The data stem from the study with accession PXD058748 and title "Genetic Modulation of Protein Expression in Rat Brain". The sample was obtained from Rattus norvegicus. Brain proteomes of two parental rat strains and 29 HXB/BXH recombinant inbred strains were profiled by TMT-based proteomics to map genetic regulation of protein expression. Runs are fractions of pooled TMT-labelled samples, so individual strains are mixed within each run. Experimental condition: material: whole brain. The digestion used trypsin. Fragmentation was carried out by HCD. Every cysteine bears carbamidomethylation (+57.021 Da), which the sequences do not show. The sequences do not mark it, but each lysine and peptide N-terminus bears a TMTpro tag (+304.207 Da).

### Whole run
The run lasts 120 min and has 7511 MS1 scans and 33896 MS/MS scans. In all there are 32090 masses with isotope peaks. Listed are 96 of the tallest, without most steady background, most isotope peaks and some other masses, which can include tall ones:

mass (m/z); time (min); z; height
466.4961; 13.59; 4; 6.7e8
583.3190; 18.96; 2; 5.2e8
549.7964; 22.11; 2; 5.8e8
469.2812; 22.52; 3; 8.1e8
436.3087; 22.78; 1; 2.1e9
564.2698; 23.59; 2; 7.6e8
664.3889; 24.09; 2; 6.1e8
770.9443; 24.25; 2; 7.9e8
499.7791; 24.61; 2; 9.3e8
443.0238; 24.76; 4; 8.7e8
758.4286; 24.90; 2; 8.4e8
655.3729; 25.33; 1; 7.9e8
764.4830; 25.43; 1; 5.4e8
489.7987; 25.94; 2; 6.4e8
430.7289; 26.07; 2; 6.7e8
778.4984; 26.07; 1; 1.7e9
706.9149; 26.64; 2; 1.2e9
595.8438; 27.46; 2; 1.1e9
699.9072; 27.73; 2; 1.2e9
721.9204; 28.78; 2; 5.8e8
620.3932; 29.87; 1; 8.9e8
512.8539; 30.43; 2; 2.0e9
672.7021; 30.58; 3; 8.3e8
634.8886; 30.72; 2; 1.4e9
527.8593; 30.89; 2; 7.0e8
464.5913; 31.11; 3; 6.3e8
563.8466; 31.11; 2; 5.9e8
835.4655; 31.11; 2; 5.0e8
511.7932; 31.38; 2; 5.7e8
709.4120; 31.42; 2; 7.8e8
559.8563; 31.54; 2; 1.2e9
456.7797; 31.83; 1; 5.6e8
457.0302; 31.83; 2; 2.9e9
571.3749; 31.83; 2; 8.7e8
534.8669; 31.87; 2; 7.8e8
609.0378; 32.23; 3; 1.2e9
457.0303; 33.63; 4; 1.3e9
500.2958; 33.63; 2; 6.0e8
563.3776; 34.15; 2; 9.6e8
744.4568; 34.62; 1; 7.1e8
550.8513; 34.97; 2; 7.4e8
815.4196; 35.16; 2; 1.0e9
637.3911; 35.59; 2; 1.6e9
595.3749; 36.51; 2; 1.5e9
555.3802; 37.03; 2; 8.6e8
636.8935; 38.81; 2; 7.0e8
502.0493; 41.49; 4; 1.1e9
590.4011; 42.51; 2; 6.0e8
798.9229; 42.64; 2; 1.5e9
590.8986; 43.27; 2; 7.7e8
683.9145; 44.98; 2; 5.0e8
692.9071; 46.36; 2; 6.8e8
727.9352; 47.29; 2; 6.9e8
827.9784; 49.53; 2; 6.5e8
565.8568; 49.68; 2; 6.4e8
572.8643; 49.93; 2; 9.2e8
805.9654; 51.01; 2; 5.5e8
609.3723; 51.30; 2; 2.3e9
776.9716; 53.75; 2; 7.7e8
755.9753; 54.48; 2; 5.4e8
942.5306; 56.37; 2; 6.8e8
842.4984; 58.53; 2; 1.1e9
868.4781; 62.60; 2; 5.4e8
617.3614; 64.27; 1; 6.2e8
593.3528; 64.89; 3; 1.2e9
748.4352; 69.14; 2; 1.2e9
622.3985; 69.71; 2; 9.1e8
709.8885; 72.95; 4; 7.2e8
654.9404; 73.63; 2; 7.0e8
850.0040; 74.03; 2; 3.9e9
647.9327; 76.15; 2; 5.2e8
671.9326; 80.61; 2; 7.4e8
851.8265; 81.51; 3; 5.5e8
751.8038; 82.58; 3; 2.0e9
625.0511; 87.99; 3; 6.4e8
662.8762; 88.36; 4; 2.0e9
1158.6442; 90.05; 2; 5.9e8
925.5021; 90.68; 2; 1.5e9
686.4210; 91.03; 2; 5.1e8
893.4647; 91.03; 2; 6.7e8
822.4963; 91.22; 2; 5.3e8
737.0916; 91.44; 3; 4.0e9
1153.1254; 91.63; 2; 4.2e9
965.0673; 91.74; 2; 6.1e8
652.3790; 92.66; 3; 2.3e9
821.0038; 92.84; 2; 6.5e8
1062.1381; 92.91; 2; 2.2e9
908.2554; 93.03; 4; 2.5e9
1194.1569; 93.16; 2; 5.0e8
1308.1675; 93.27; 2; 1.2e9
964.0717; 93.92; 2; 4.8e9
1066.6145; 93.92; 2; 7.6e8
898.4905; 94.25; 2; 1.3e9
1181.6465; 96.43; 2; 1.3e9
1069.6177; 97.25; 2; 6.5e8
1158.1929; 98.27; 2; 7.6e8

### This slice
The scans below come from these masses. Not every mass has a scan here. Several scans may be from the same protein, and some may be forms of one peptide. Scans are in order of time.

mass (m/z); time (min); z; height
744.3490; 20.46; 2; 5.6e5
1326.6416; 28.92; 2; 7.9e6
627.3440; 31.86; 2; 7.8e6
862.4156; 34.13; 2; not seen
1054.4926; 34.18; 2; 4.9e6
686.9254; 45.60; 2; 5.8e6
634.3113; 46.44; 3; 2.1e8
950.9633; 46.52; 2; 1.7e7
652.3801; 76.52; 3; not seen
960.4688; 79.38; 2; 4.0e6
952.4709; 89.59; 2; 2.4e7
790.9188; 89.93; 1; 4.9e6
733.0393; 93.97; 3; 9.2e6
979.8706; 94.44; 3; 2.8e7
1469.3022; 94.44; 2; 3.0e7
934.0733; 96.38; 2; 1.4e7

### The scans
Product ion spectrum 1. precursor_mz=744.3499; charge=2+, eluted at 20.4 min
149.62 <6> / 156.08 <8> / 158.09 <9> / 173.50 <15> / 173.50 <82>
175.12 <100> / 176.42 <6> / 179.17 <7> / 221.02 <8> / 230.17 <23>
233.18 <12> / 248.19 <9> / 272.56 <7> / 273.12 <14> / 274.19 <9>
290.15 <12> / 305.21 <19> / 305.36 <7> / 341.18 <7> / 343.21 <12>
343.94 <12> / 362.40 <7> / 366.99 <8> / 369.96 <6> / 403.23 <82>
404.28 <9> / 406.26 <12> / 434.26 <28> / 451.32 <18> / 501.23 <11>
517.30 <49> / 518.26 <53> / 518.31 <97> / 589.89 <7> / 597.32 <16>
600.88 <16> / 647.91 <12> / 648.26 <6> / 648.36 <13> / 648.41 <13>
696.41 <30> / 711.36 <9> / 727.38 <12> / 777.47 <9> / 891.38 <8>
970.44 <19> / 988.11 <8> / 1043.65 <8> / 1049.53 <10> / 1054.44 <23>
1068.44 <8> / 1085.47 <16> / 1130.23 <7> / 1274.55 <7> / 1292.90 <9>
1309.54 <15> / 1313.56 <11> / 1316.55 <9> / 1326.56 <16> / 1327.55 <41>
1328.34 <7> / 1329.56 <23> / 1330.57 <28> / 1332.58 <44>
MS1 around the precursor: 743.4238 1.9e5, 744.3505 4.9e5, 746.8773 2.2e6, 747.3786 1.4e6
Fragment assignments: 175.12 = y1 +R; 290.15 = y2 +D; 403.23 = y3 +L; 518.26 = y4 +D; 891.38 = y8; 1054.44 = y9 +Y; 434.26 = b1 +E; 597.32 = b2 +Y; 711.36 = b3 +N; 970.44 = b6 +SGD; 1085.47 = b7 +D; 158.09 = y1-NH3; 273.12 = y2-NH3; 501.23 = y4-NH3; 1068.44 = b7-NH3; 406.26 = a1; 305.21 = tag ion
Candidate: EYNSGDDLDR (99%)
Source protein: Phosphatidylinositol 4,5-bisphosphate 3-kinase catalytic subunit beta isoform (Pik3cb, Q9Z1L0)

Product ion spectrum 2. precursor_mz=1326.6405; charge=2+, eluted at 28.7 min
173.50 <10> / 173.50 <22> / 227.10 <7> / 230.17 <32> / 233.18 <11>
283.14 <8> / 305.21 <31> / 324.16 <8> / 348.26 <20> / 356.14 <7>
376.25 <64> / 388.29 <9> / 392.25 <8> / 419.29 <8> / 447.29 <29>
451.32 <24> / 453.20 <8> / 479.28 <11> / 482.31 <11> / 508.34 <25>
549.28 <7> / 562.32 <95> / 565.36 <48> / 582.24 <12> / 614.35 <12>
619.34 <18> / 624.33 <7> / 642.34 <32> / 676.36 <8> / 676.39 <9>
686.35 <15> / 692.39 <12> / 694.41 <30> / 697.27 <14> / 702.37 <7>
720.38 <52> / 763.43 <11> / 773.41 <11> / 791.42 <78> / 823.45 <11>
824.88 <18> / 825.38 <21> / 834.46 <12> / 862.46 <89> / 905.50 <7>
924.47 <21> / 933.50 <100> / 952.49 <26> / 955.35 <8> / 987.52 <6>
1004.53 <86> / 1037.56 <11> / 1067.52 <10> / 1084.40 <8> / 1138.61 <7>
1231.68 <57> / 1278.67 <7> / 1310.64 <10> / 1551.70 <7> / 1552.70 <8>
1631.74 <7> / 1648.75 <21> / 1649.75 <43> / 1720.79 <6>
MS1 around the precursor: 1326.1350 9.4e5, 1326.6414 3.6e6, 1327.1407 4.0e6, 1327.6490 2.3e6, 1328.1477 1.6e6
Fragment assignments: 451.32 = y1 +K; 508.34 = y2 +G; 565.36 = y3 +G; 694.41 = y4 +E; 823.45 = y5 +E; 952.49 = y6 +E; 1067.52 = y7 +D; 1551.70 = y11; 1648.75 = y12 +P; 824.88 = y12^2; 376.25 = b1 +A; 447.29 = b2 +A; 562.32 = b3 +D; 619.34 = b4 +G; 720.38 = b5 +T; 791.42 = b6 +A; 862.46 = b7 +A; 933.50 = b8 +A; 1004.53 = b9 +A; 676.39 = y4-H2O; 702.37 = b5-H2O; 773.41 = b6-H2O; 348.26 = a1; 419.29 = a2; 692.39 = a5; 763.43 = a6; 834.46 = a7; 905.50 = a8; 227.10 = PE internal; 324.16 = PPE internal; 356.14 = PEE internal; 453.20 = PPEE internal; 582.24 = PPEEE internal; 697.27 = PPEEED internal; 305.21 = tag ion; 825.38 = y12^2 isotope; 1552.70 = y11 isotope
Candidate: AADGTAAAAPPEEEDEEEGGK (99%)
Source protein: FERM, ARHGEF and pleckstrin domain-containing protein 1 (Farp1, F1LYQ8)

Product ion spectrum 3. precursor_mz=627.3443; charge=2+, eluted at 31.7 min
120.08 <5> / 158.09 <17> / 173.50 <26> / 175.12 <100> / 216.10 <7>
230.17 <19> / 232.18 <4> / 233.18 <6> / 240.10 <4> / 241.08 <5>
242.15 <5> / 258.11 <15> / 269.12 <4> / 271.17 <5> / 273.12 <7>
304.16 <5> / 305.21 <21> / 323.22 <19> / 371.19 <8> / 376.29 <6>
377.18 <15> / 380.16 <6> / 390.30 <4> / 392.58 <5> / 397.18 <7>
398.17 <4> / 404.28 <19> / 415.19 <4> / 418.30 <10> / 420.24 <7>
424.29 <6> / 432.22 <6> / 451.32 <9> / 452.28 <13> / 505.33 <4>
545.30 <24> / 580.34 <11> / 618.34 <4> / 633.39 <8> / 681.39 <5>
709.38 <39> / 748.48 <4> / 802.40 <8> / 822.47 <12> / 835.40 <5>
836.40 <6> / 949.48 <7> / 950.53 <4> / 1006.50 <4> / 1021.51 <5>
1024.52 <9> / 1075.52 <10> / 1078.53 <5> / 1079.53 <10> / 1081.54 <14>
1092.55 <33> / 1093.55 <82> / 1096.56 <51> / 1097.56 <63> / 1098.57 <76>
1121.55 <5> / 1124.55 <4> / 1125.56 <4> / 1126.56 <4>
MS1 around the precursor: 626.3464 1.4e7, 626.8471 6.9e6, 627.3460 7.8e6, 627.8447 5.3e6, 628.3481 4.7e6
Fragment assignments: 175.12 = y1 +R; 304.16 = y2 +E; 432.22 = y3 +Q; 545.30 = y4 +I; 802.40 = y6 +QE; 452.28 = b1 +F; 580.34 = b2 +Q; 709.38 = b3 +E; 822.47 = b4 +I; 950.53 = b5 +Q; 158.09 = y1-NH3; 415.19 = y3-NH3; 424.29 = a1; 681.39 = a3; 618.34 = precursor-H2O^2; 371.19 = QEI internal; 120.08 = immonium F; 305.21 = tag ion
Candidate: FQEIQER (98%)
Source protein: Guanylate cyclase soluble subunit alpha-2 (Gucy1a2, Q9WVI4)

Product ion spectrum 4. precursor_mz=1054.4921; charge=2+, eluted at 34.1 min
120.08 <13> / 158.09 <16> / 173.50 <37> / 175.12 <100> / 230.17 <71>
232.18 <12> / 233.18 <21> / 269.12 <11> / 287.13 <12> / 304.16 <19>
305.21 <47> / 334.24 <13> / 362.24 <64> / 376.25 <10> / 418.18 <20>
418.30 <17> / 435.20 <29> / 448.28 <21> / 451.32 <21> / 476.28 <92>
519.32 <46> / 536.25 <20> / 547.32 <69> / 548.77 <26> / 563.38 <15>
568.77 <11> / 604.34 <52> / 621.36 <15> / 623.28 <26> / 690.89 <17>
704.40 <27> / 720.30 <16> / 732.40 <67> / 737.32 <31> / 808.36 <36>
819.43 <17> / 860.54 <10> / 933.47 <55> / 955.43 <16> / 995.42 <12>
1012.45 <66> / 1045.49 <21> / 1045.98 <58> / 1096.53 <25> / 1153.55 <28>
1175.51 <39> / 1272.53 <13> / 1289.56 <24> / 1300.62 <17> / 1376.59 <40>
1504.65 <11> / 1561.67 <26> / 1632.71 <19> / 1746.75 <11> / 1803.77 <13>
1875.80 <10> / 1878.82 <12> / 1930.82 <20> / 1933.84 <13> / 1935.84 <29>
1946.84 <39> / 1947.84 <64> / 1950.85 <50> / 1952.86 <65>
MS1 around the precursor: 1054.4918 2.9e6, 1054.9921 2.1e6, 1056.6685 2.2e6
Fragment assignments: 175.12 = y1 +R; 304.16 = y2 +E; 435.20 = y3 +M; 536.25 = y4 +T; 623.28 = y5 +S; 737.32 = y6 +N; 808.36 = y7 +A; 955.43 = y8 +F; 1012.45 = y9 +G; 1175.51 = y10 +Y; 1289.56 = y11 +N; 1376.59 = y12 +S; 1504.65 = y13 +Q; 1561.67 = y14 +G; 1632.71 = y15 +A; 1746.75 = y16 +N; 362.24 = b1 +G; 476.28 = b2 +N; 547.32 = b3 +A; 604.34 = b4 +G; 732.40 = b5 +Q; 819.43 = b6 +S; 933.47 = b7 +N; 1096.53 = b8 +Y; 1153.55 = b9 +G; 1300.62 = b10 +F; 158.09 = y1-NH3; 287.13 = y2-NH3; 418.18 = y3-NH3; 720.30 = y6-NH3; 995.42 = y9-NH3; 1272.53 = y11-NH3; 334.24 = a1; 448.28 = a2; 519.32 = a3; 704.40 = a5; 1045.49 = precursor-H2O^2; 1045.98 = precursor-NH3^2; 120.08 = immonium F; 305.21 = tag ion
Candidate: GNAGQSNYGFANSTMER (99%)
Source protein: Fatty acid synthase (Fasn, P12785)

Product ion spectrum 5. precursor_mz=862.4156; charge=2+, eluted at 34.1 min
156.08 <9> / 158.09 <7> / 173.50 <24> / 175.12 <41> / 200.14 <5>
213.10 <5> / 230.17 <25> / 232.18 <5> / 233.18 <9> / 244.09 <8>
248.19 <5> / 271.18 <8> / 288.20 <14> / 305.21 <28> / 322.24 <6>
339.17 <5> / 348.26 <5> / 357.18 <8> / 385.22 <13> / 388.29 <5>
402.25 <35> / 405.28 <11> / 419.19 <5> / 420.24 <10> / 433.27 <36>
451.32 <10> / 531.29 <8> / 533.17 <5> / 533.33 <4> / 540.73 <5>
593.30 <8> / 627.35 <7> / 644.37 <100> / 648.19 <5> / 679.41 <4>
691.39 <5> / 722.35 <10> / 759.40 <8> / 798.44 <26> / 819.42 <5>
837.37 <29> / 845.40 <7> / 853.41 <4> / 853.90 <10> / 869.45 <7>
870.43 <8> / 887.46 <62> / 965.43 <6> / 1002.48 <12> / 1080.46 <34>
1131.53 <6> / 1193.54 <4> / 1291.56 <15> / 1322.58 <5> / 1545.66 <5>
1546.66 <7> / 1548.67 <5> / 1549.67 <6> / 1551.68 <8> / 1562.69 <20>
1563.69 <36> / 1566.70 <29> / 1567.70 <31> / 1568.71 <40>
Fragment assignments: 175.12 = y1 +R; 288.20 = y2 +L; 402.25 = y3 +N; 531.29 = y4 +E; 644.37 = y5 +L; 759.40 = y6 +D; 887.46 = y7 +Q; 1002.48 = y8 +D; 1131.53 = y9 +E; 1291.56 = y10 +C; 433.27 = b1 +Q; 593.30 = b2 +C; 722.35 = b3 +E; 837.37 = b4 +D; 965.43 = b5 +Q; 1080.46 = b6 +D; 1193.54 = b7 +L; 1322.58 = b8 +E; 158.09 = y1-NH3; 271.18 = y2-NH3; 385.22 = y3-NH3; 627.35 = y5-NH3; 869.45 = y7-H2O; 870.43 = y7-NH3; 405.28 = a1; 853.41 = precursor-H2O^2; 853.90 = precursor-NH3^2; 244.09 = DQ internal; 357.18 = QDL internal; 533.17 = CEDQ internal; 305.21 = tag ion
Candidate: QCEDQDLENLR (99%)
Source protein: Complement component C7 (C7, A0ABK0M8W6)

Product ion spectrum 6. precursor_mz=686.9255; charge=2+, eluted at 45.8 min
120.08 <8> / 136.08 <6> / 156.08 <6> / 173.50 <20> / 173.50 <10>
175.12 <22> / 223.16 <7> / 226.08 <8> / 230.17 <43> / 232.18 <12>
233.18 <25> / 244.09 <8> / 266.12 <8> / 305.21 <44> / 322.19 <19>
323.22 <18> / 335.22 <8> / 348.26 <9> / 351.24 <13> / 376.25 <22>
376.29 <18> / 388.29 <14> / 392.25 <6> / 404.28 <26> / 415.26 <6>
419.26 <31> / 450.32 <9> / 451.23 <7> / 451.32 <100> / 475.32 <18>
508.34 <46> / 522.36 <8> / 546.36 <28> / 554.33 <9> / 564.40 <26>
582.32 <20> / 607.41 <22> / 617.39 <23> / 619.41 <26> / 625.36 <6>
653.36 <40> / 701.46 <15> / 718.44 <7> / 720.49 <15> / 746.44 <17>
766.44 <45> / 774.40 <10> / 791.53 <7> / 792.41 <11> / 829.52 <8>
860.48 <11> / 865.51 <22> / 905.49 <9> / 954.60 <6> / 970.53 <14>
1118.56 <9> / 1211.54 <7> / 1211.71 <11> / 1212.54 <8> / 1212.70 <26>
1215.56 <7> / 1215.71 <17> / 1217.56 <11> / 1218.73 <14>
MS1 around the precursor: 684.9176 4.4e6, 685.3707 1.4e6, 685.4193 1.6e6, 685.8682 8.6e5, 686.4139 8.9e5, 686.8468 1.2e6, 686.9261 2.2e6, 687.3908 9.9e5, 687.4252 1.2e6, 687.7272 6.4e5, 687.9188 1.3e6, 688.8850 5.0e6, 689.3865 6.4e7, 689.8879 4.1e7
Fragment assignments: 451.32 = y1 +K; 508.34 = y2 +G; 607.41 = y3 +V; 720.49 = y4 +L; 791.53 = y5 +A; 954.60 = y6 +Y; 419.26 = b1 +N; 582.32 = b2 +Y; 653.36 = b3 +A; 766.44 = b4 +L; 865.51 = b5 +V; 554.33 = a2; 625.36 = a3; 136.08 = immonium Y; 305.21 = tag ion
Candidate: NYALVGK (99%)
Source protein: Complement component C7 (C7, A0ABK0M8W6)

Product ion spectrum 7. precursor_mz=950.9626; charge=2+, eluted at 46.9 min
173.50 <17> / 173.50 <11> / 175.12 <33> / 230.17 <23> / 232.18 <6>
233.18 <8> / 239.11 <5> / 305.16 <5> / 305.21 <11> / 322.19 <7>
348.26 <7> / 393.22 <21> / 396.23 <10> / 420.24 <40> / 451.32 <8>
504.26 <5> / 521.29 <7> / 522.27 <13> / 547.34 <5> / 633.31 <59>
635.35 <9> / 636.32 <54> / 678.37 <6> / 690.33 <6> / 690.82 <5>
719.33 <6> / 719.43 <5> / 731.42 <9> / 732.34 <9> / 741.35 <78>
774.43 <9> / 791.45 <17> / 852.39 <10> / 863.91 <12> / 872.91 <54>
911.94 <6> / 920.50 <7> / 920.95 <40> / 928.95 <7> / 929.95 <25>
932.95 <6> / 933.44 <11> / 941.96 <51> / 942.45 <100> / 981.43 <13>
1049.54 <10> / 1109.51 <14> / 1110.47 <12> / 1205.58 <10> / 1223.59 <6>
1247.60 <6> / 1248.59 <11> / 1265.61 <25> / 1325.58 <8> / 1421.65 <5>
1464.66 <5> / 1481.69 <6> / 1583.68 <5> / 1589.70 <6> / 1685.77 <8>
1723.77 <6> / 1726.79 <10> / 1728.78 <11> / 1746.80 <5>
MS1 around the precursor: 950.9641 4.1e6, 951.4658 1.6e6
Fragment assignments: 175.12 = y1 +R; 322.19 = y2 +F; 393.22 = y3 +A; 522.27 = y4 +E; 678.37 = y5 +R; 791.45 = y6 +I; 396.23 = y6^2; 920.50 = y7 +E; 1049.54 = y8 +E; 1265.61 = y10 +SE; 633.31 = y10^2; 690.82 = y11^2 +D; 1481.69 = y12 +T; 741.35 = y12^2; 420.24 = b1 +D; 521.29 = b2 +T; 636.32 = b3 +D; 852.39 = b5 +SE; 981.43 = b6 +E; 1110.47 = b7 +E; 690.33 = b9^2 +IR; 1726.79 = b12 +EAF; 863.91 = b12^2; 305.16 = y2-NH3; 504.26 = y4-H2O; 774.43 = y6-NH3; 1247.60 = y10-H2O; 1248.59 = y10-NH3; 1464.66 = y12-NH3; 732.34 = y12-H2O^2; 941.96 = precursor-H2O^2; 942.45 = precursor-NH3^2; 305.21 = tag ion
Candidate: DTDSEEEIREAFR (99%)
Source protein: Calmodulin-1 (Calm1, P0DP29) (or a close relative)

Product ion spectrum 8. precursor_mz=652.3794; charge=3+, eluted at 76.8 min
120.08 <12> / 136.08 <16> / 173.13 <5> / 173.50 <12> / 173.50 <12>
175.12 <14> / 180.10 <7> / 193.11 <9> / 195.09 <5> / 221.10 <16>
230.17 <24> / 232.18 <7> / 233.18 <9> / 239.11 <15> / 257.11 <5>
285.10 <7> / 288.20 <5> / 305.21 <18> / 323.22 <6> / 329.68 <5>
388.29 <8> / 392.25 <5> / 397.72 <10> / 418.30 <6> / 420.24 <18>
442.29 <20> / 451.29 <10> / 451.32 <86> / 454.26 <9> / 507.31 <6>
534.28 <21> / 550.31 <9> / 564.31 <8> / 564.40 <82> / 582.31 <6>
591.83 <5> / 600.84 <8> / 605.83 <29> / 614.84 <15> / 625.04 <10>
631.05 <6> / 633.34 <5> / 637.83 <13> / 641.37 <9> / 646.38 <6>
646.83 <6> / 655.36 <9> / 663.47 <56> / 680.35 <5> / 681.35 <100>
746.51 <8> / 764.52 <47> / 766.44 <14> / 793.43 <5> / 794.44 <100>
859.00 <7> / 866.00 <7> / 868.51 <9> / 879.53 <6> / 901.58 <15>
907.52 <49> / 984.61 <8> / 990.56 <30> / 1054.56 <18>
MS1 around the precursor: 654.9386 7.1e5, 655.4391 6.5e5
Fragment assignments: 451.32 = y1 +K; 564.40 = y2 +L; 663.47 = y3 +V; 764.52 = y4 +T; 901.58 = y5 +H; 451.29 = y5^2; 420.24 = b1 +D; 534.28 = b3 +GG; 681.35 = b4 +F; 794.44 = b5 +L; 907.52 = b6 +L; 1054.56 = b7 +M[Oxidation]; 646.83 = b9^2 +HT; 746.51 = y4-H2O; 442.29 = y5-H2O^2; 984.61 = y6-CH4SO; 990.56 = b7-CH4SO; 637.83 = b9-H2O^2; 392.25 = a1; 766.44 = a5; 879.53 = a6; 631.05 = precursor-CH4SO^3; 646.38 = precursor-H2O^3; 221.10 = HT-H2O internal; 239.11 = HT internal; 257.11 = M[Oxidation]H-CO internal; 285.10 = M[Oxidation]H internal; 120.08 = immonium F; 305.21 = tag ion
Candidate: DGGFLLM[Oxidation]HTVLK (99%)
Source protein: Fatty acid synthase (Fasn, P12785)

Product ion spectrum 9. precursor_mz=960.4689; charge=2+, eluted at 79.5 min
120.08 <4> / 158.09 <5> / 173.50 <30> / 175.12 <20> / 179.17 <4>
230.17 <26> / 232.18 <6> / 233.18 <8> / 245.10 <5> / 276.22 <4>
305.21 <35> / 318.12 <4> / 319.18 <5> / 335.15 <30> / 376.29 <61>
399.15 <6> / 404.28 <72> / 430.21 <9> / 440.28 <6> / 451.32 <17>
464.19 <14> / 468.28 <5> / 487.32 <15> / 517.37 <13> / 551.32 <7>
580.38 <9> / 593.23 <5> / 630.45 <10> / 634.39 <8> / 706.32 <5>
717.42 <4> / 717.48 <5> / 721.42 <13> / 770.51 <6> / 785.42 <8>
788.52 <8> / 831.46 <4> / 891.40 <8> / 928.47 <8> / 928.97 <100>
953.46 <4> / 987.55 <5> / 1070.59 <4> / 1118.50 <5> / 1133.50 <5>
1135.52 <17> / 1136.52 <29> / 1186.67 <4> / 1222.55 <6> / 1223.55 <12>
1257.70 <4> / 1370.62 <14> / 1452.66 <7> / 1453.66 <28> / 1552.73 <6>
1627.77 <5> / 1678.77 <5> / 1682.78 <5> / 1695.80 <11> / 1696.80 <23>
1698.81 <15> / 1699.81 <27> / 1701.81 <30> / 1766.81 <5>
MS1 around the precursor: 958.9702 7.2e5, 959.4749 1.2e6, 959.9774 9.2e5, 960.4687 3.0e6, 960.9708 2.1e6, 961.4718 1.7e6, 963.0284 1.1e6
Fragment assignments: 175.12 = y1 +R; 335.15 = y2 +C; 464.19 = y3 +E; 593.23 = y4 +E; 706.32 = y5 +I; 891.40 = y7 +GQ; 1135.52 = y9 +PF; 1222.55 = y10 +S; 404.28 = b1 +V; 551.32 = b2 +M[Oxidation]; 785.42 = b4 +FS; 158.09 = y1-NH3; 318.12 = y2-NH3; 1118.50 = y9-NH3; 1452.66 = y12-CH4SO; 487.32 = b2-CH4SO; 634.39 = b3-CH4SO; 721.42 = b4-CH4SO; 376.29 = a1; 928.47 = precursor-CH4SO^2; 430.21 = PFGQ internal; 120.08 = immonium F; 305.21 = tag ion
Candidate: VM[Oxidation]FSPFGQIEECR (99%)
Source protein: CUGBP Elav-like family member 2 (Celf2, Q792H5)

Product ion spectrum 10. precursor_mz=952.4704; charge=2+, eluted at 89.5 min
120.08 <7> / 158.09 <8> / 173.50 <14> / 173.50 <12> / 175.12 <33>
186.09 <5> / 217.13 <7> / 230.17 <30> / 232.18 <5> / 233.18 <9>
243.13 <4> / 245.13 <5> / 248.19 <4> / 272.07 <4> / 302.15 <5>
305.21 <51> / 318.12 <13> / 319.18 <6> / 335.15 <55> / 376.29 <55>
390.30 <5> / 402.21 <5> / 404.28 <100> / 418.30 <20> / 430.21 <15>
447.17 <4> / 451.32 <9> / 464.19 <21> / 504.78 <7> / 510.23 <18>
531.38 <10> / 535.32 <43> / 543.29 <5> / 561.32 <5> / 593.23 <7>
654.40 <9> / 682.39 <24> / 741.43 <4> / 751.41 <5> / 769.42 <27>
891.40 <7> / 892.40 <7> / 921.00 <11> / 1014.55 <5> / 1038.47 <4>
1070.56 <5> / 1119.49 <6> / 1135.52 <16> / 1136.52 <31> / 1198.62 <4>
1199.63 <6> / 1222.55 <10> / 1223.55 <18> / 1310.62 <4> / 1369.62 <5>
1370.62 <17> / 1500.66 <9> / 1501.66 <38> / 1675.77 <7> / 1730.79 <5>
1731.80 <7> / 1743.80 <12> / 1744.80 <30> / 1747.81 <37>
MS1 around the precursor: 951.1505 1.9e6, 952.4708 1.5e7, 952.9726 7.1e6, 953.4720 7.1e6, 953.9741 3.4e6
Against scan 9, this peptide measures about 16.00 Da lighter. Recurring here: scan 9's b1, y1, y2, y3, y4, y7, y9 and y10. Shifted by that mass: that scan's b2 to 535.32, b4 to 769.42.
Fragment assignments: 175.12 = y1 +R; 335.15 = y2 +C; 464.19 = y3 +E; 593.23 = y4 +E; 891.40 = y7 +GQI; 1038.47 = y8 +F; 1135.52 = y9 +P; 1222.55 = y10 +S; 1369.62 = y11 +F; 1500.66 = y12 +M; 404.28 = b1 +V; 535.32 = b2 +M; 682.39 = b3 +F; 769.42 = b4 +S; 1070.56 = b7 +PFG; 1198.62 = b8 +Q; 158.09 = y1-NH3; 318.12 = y2-NH3; 447.17 = y3-NH3; 751.41 = b4-H2O; 376.29 = a1; 654.40 = a3; 741.43 = a4; 186.09 = GQ internal; 217.13 = PF-CO internal; 243.13 = IE internal; 245.13 = PF internal; 302.15 = PFG internal; 430.21 = PFGQ internal; 543.29 = PFGQI internal; 120.08 = immonium F; 305.21 = tag ion; 892.40 = y7 isotope; 1199.63 = b8 isotope
Candidate: VMFSPFGQIEECR (99%)
Source protein: CUGBP Elav-like family member 2 (Celf2, Q792H5)

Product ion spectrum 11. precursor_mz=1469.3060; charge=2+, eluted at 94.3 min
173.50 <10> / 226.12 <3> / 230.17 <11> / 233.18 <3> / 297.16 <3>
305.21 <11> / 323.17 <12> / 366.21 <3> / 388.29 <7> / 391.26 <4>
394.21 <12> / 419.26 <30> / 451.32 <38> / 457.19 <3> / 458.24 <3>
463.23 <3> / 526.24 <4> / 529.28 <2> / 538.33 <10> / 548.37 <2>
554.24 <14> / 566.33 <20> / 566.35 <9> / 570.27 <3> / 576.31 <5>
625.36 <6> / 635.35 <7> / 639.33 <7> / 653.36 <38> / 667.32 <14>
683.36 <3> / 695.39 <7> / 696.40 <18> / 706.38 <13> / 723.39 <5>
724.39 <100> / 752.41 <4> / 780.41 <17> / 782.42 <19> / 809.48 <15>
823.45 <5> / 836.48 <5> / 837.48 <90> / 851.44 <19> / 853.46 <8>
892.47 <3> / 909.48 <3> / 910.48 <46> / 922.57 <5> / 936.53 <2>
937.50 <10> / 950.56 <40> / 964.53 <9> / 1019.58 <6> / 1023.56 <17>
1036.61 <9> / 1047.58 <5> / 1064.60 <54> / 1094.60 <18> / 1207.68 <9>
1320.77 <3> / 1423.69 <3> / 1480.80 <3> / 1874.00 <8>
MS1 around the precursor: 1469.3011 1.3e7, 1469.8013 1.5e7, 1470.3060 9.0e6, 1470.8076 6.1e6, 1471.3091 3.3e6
Fragment assignments: 451.32 = y1 +K; 566.35 = y2 +D; 695.39 = y3 +E; 782.42 = y4 +S; 853.46 = y5 +A; 910.48 = y6 +G; 1023.56 = y7 +I; 1094.60 = y8 +A; 1207.68 = y9 +L; 1320.77 = y10 +I; 1480.80 = y11 +C; 1874.00 = y15; 937.50 = y15^2; 419.26 = b1 +N; 566.33 = b2 +F; 653.36 = b3 +S; 724.39 = b4 +A; 837.48 = b5 +I; 950.56 = b6 +I; 1064.60 = b7 +N; 892.47 = y6-H2O; 635.35 = b3-H2O; 706.38 = b4-H2O; 1047.58 = b7-NH3; 391.26 = a1; 538.33 = a2; 625.36 = a3; 696.40 = a4; 809.48 = a5; 922.57 = a6; 1036.61 = a7; 226.12 = PQ internal; 297.16 = PQA internal; 323.17 = PPQ internal; 394.21 = PPQA internal; 457.19 = PQAC internal; 458.24 = ACIL internal; 554.24 = PPQAC internal; 570.27 = PQACI internal; 667.32 = PPQACI internal; 683.36 = PQACIL internal; 305.21 = tag ion
Candidate: NFSAIINPPQACILAIGASEDK (99%)
Source protein: Dihydrolipoyllysine-residue acetyltransferase component of pyruvate dehydrogenase complex, mitochondrial (Dlat, P08461)

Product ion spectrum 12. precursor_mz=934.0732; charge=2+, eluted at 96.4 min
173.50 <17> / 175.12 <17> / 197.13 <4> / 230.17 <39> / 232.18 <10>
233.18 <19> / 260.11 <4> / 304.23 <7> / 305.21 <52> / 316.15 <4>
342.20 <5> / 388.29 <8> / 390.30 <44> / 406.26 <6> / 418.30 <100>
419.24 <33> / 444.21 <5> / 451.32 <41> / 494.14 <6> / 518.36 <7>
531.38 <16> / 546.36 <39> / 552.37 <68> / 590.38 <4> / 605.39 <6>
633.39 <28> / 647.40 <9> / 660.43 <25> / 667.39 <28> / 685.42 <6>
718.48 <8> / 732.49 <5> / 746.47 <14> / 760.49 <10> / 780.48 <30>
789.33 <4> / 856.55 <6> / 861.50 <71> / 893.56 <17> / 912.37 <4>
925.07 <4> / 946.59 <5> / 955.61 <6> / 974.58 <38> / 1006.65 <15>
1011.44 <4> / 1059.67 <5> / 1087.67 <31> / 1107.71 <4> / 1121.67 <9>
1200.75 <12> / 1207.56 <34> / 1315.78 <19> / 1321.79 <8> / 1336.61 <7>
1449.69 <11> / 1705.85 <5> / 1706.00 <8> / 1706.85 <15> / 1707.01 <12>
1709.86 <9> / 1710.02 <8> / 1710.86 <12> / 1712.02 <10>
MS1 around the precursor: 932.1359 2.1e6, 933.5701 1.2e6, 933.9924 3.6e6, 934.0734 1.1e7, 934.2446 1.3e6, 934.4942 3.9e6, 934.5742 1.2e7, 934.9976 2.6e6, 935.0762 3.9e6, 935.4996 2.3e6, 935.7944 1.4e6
Fragment assignments: 451.32 = y1 +K; 552.37 = y2 +T; 667.39 = y3 +D; 780.48 = y4 +L; 893.56 = y5 +L; 1006.65 = y6 +L; 1121.67 = y7 +D; 1321.79 = y9 +SL; 418.30 = b1 +L; 546.36 = b2 +Q; 633.39 = b3 +S; 746.47 = b4 +L; 861.50 = b5 +D; 974.58 = b6 +L; 1087.67 = b7 +L; 1200.75 = b8 +L; 1315.78 = b9 +D; 390.30 = a1; 518.36 = a2; 605.39 = a3; 718.48 = a4; 946.59 = a6; 1059.67 = a7; 925.07 = precursor-H2O^2; 316.15 = SLD internal; 342.20 = LDL internal; 444.21 = QSLD internal; 305.21 = tag ion
Candidate: LQSLDLLLDTK (99%)
Source protein: Formin-like 2 (Fmnl2, A0ABK0LBX3)
Probably co-isolated: LLEPVVCMSDMLR (2+), giving 175.12 = y1; 419.24 = y3; 531.38 = b2; 660.43 = b3; 856.55 = b5; 912.37 = y7; 955.61 = b6; 1011.44 = y8; 1207.56 = y10; 1336.61 = y11; 1449.69 = y12

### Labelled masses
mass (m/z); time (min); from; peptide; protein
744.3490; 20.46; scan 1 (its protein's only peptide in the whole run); EYNSGDDLDR; Pik3cb (rests on one peptide)
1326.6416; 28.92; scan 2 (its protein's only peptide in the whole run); AADGTAAAAPPEEEDEEEGGK; Farp1 (rests on one peptide)
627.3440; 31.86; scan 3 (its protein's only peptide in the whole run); FQEIQER; Gucy1a2 (rests on one peptide)
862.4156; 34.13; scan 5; QCEDQDLENLR; Complement component C7 (A0ABK0M8W6)
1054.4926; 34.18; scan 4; GNAGQSNYGFANSTMER; Fasn
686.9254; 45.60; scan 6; NYALVGK; Complement component C7 (A0ABK0M8W6)
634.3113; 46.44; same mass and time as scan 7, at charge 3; DTDSEEEIREAFR; Calm1 (or a close relative)
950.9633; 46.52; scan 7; DTDSEEEIREAFR; Calm1 (or a close relative)
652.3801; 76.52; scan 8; DGGFLLM[Oxidation]HTVLK; Fasn
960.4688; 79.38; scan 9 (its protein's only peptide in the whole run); VM[Oxidation]FSPFGQIEECR; Celf2 (rests on one peptide)
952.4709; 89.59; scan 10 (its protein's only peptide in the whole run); VMFSPFGQIEECR; Celf2 (rests on one peptide)
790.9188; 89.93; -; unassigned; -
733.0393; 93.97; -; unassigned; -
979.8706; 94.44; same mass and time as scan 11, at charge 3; NFSAIINPPQACILAIGASEDK; Dlat
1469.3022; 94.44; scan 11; NFSAIINPPQACILAIGASEDK; Dlat
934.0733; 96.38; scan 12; LQSLDLLLDTK; Fmnl2

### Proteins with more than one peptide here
- Scans 4 and 8: 2 peptides of Fatty acid synthase (Fasn, P12785). These scans cover residues 1333-1344 and 2021-2037 of its 2505 residues.
- Scans 5 and 6: 2 peptides of Complement component C7 (C7, A0ABK0M8W6). These scans cover residues 524-534 and 735-741 of its 824 residues.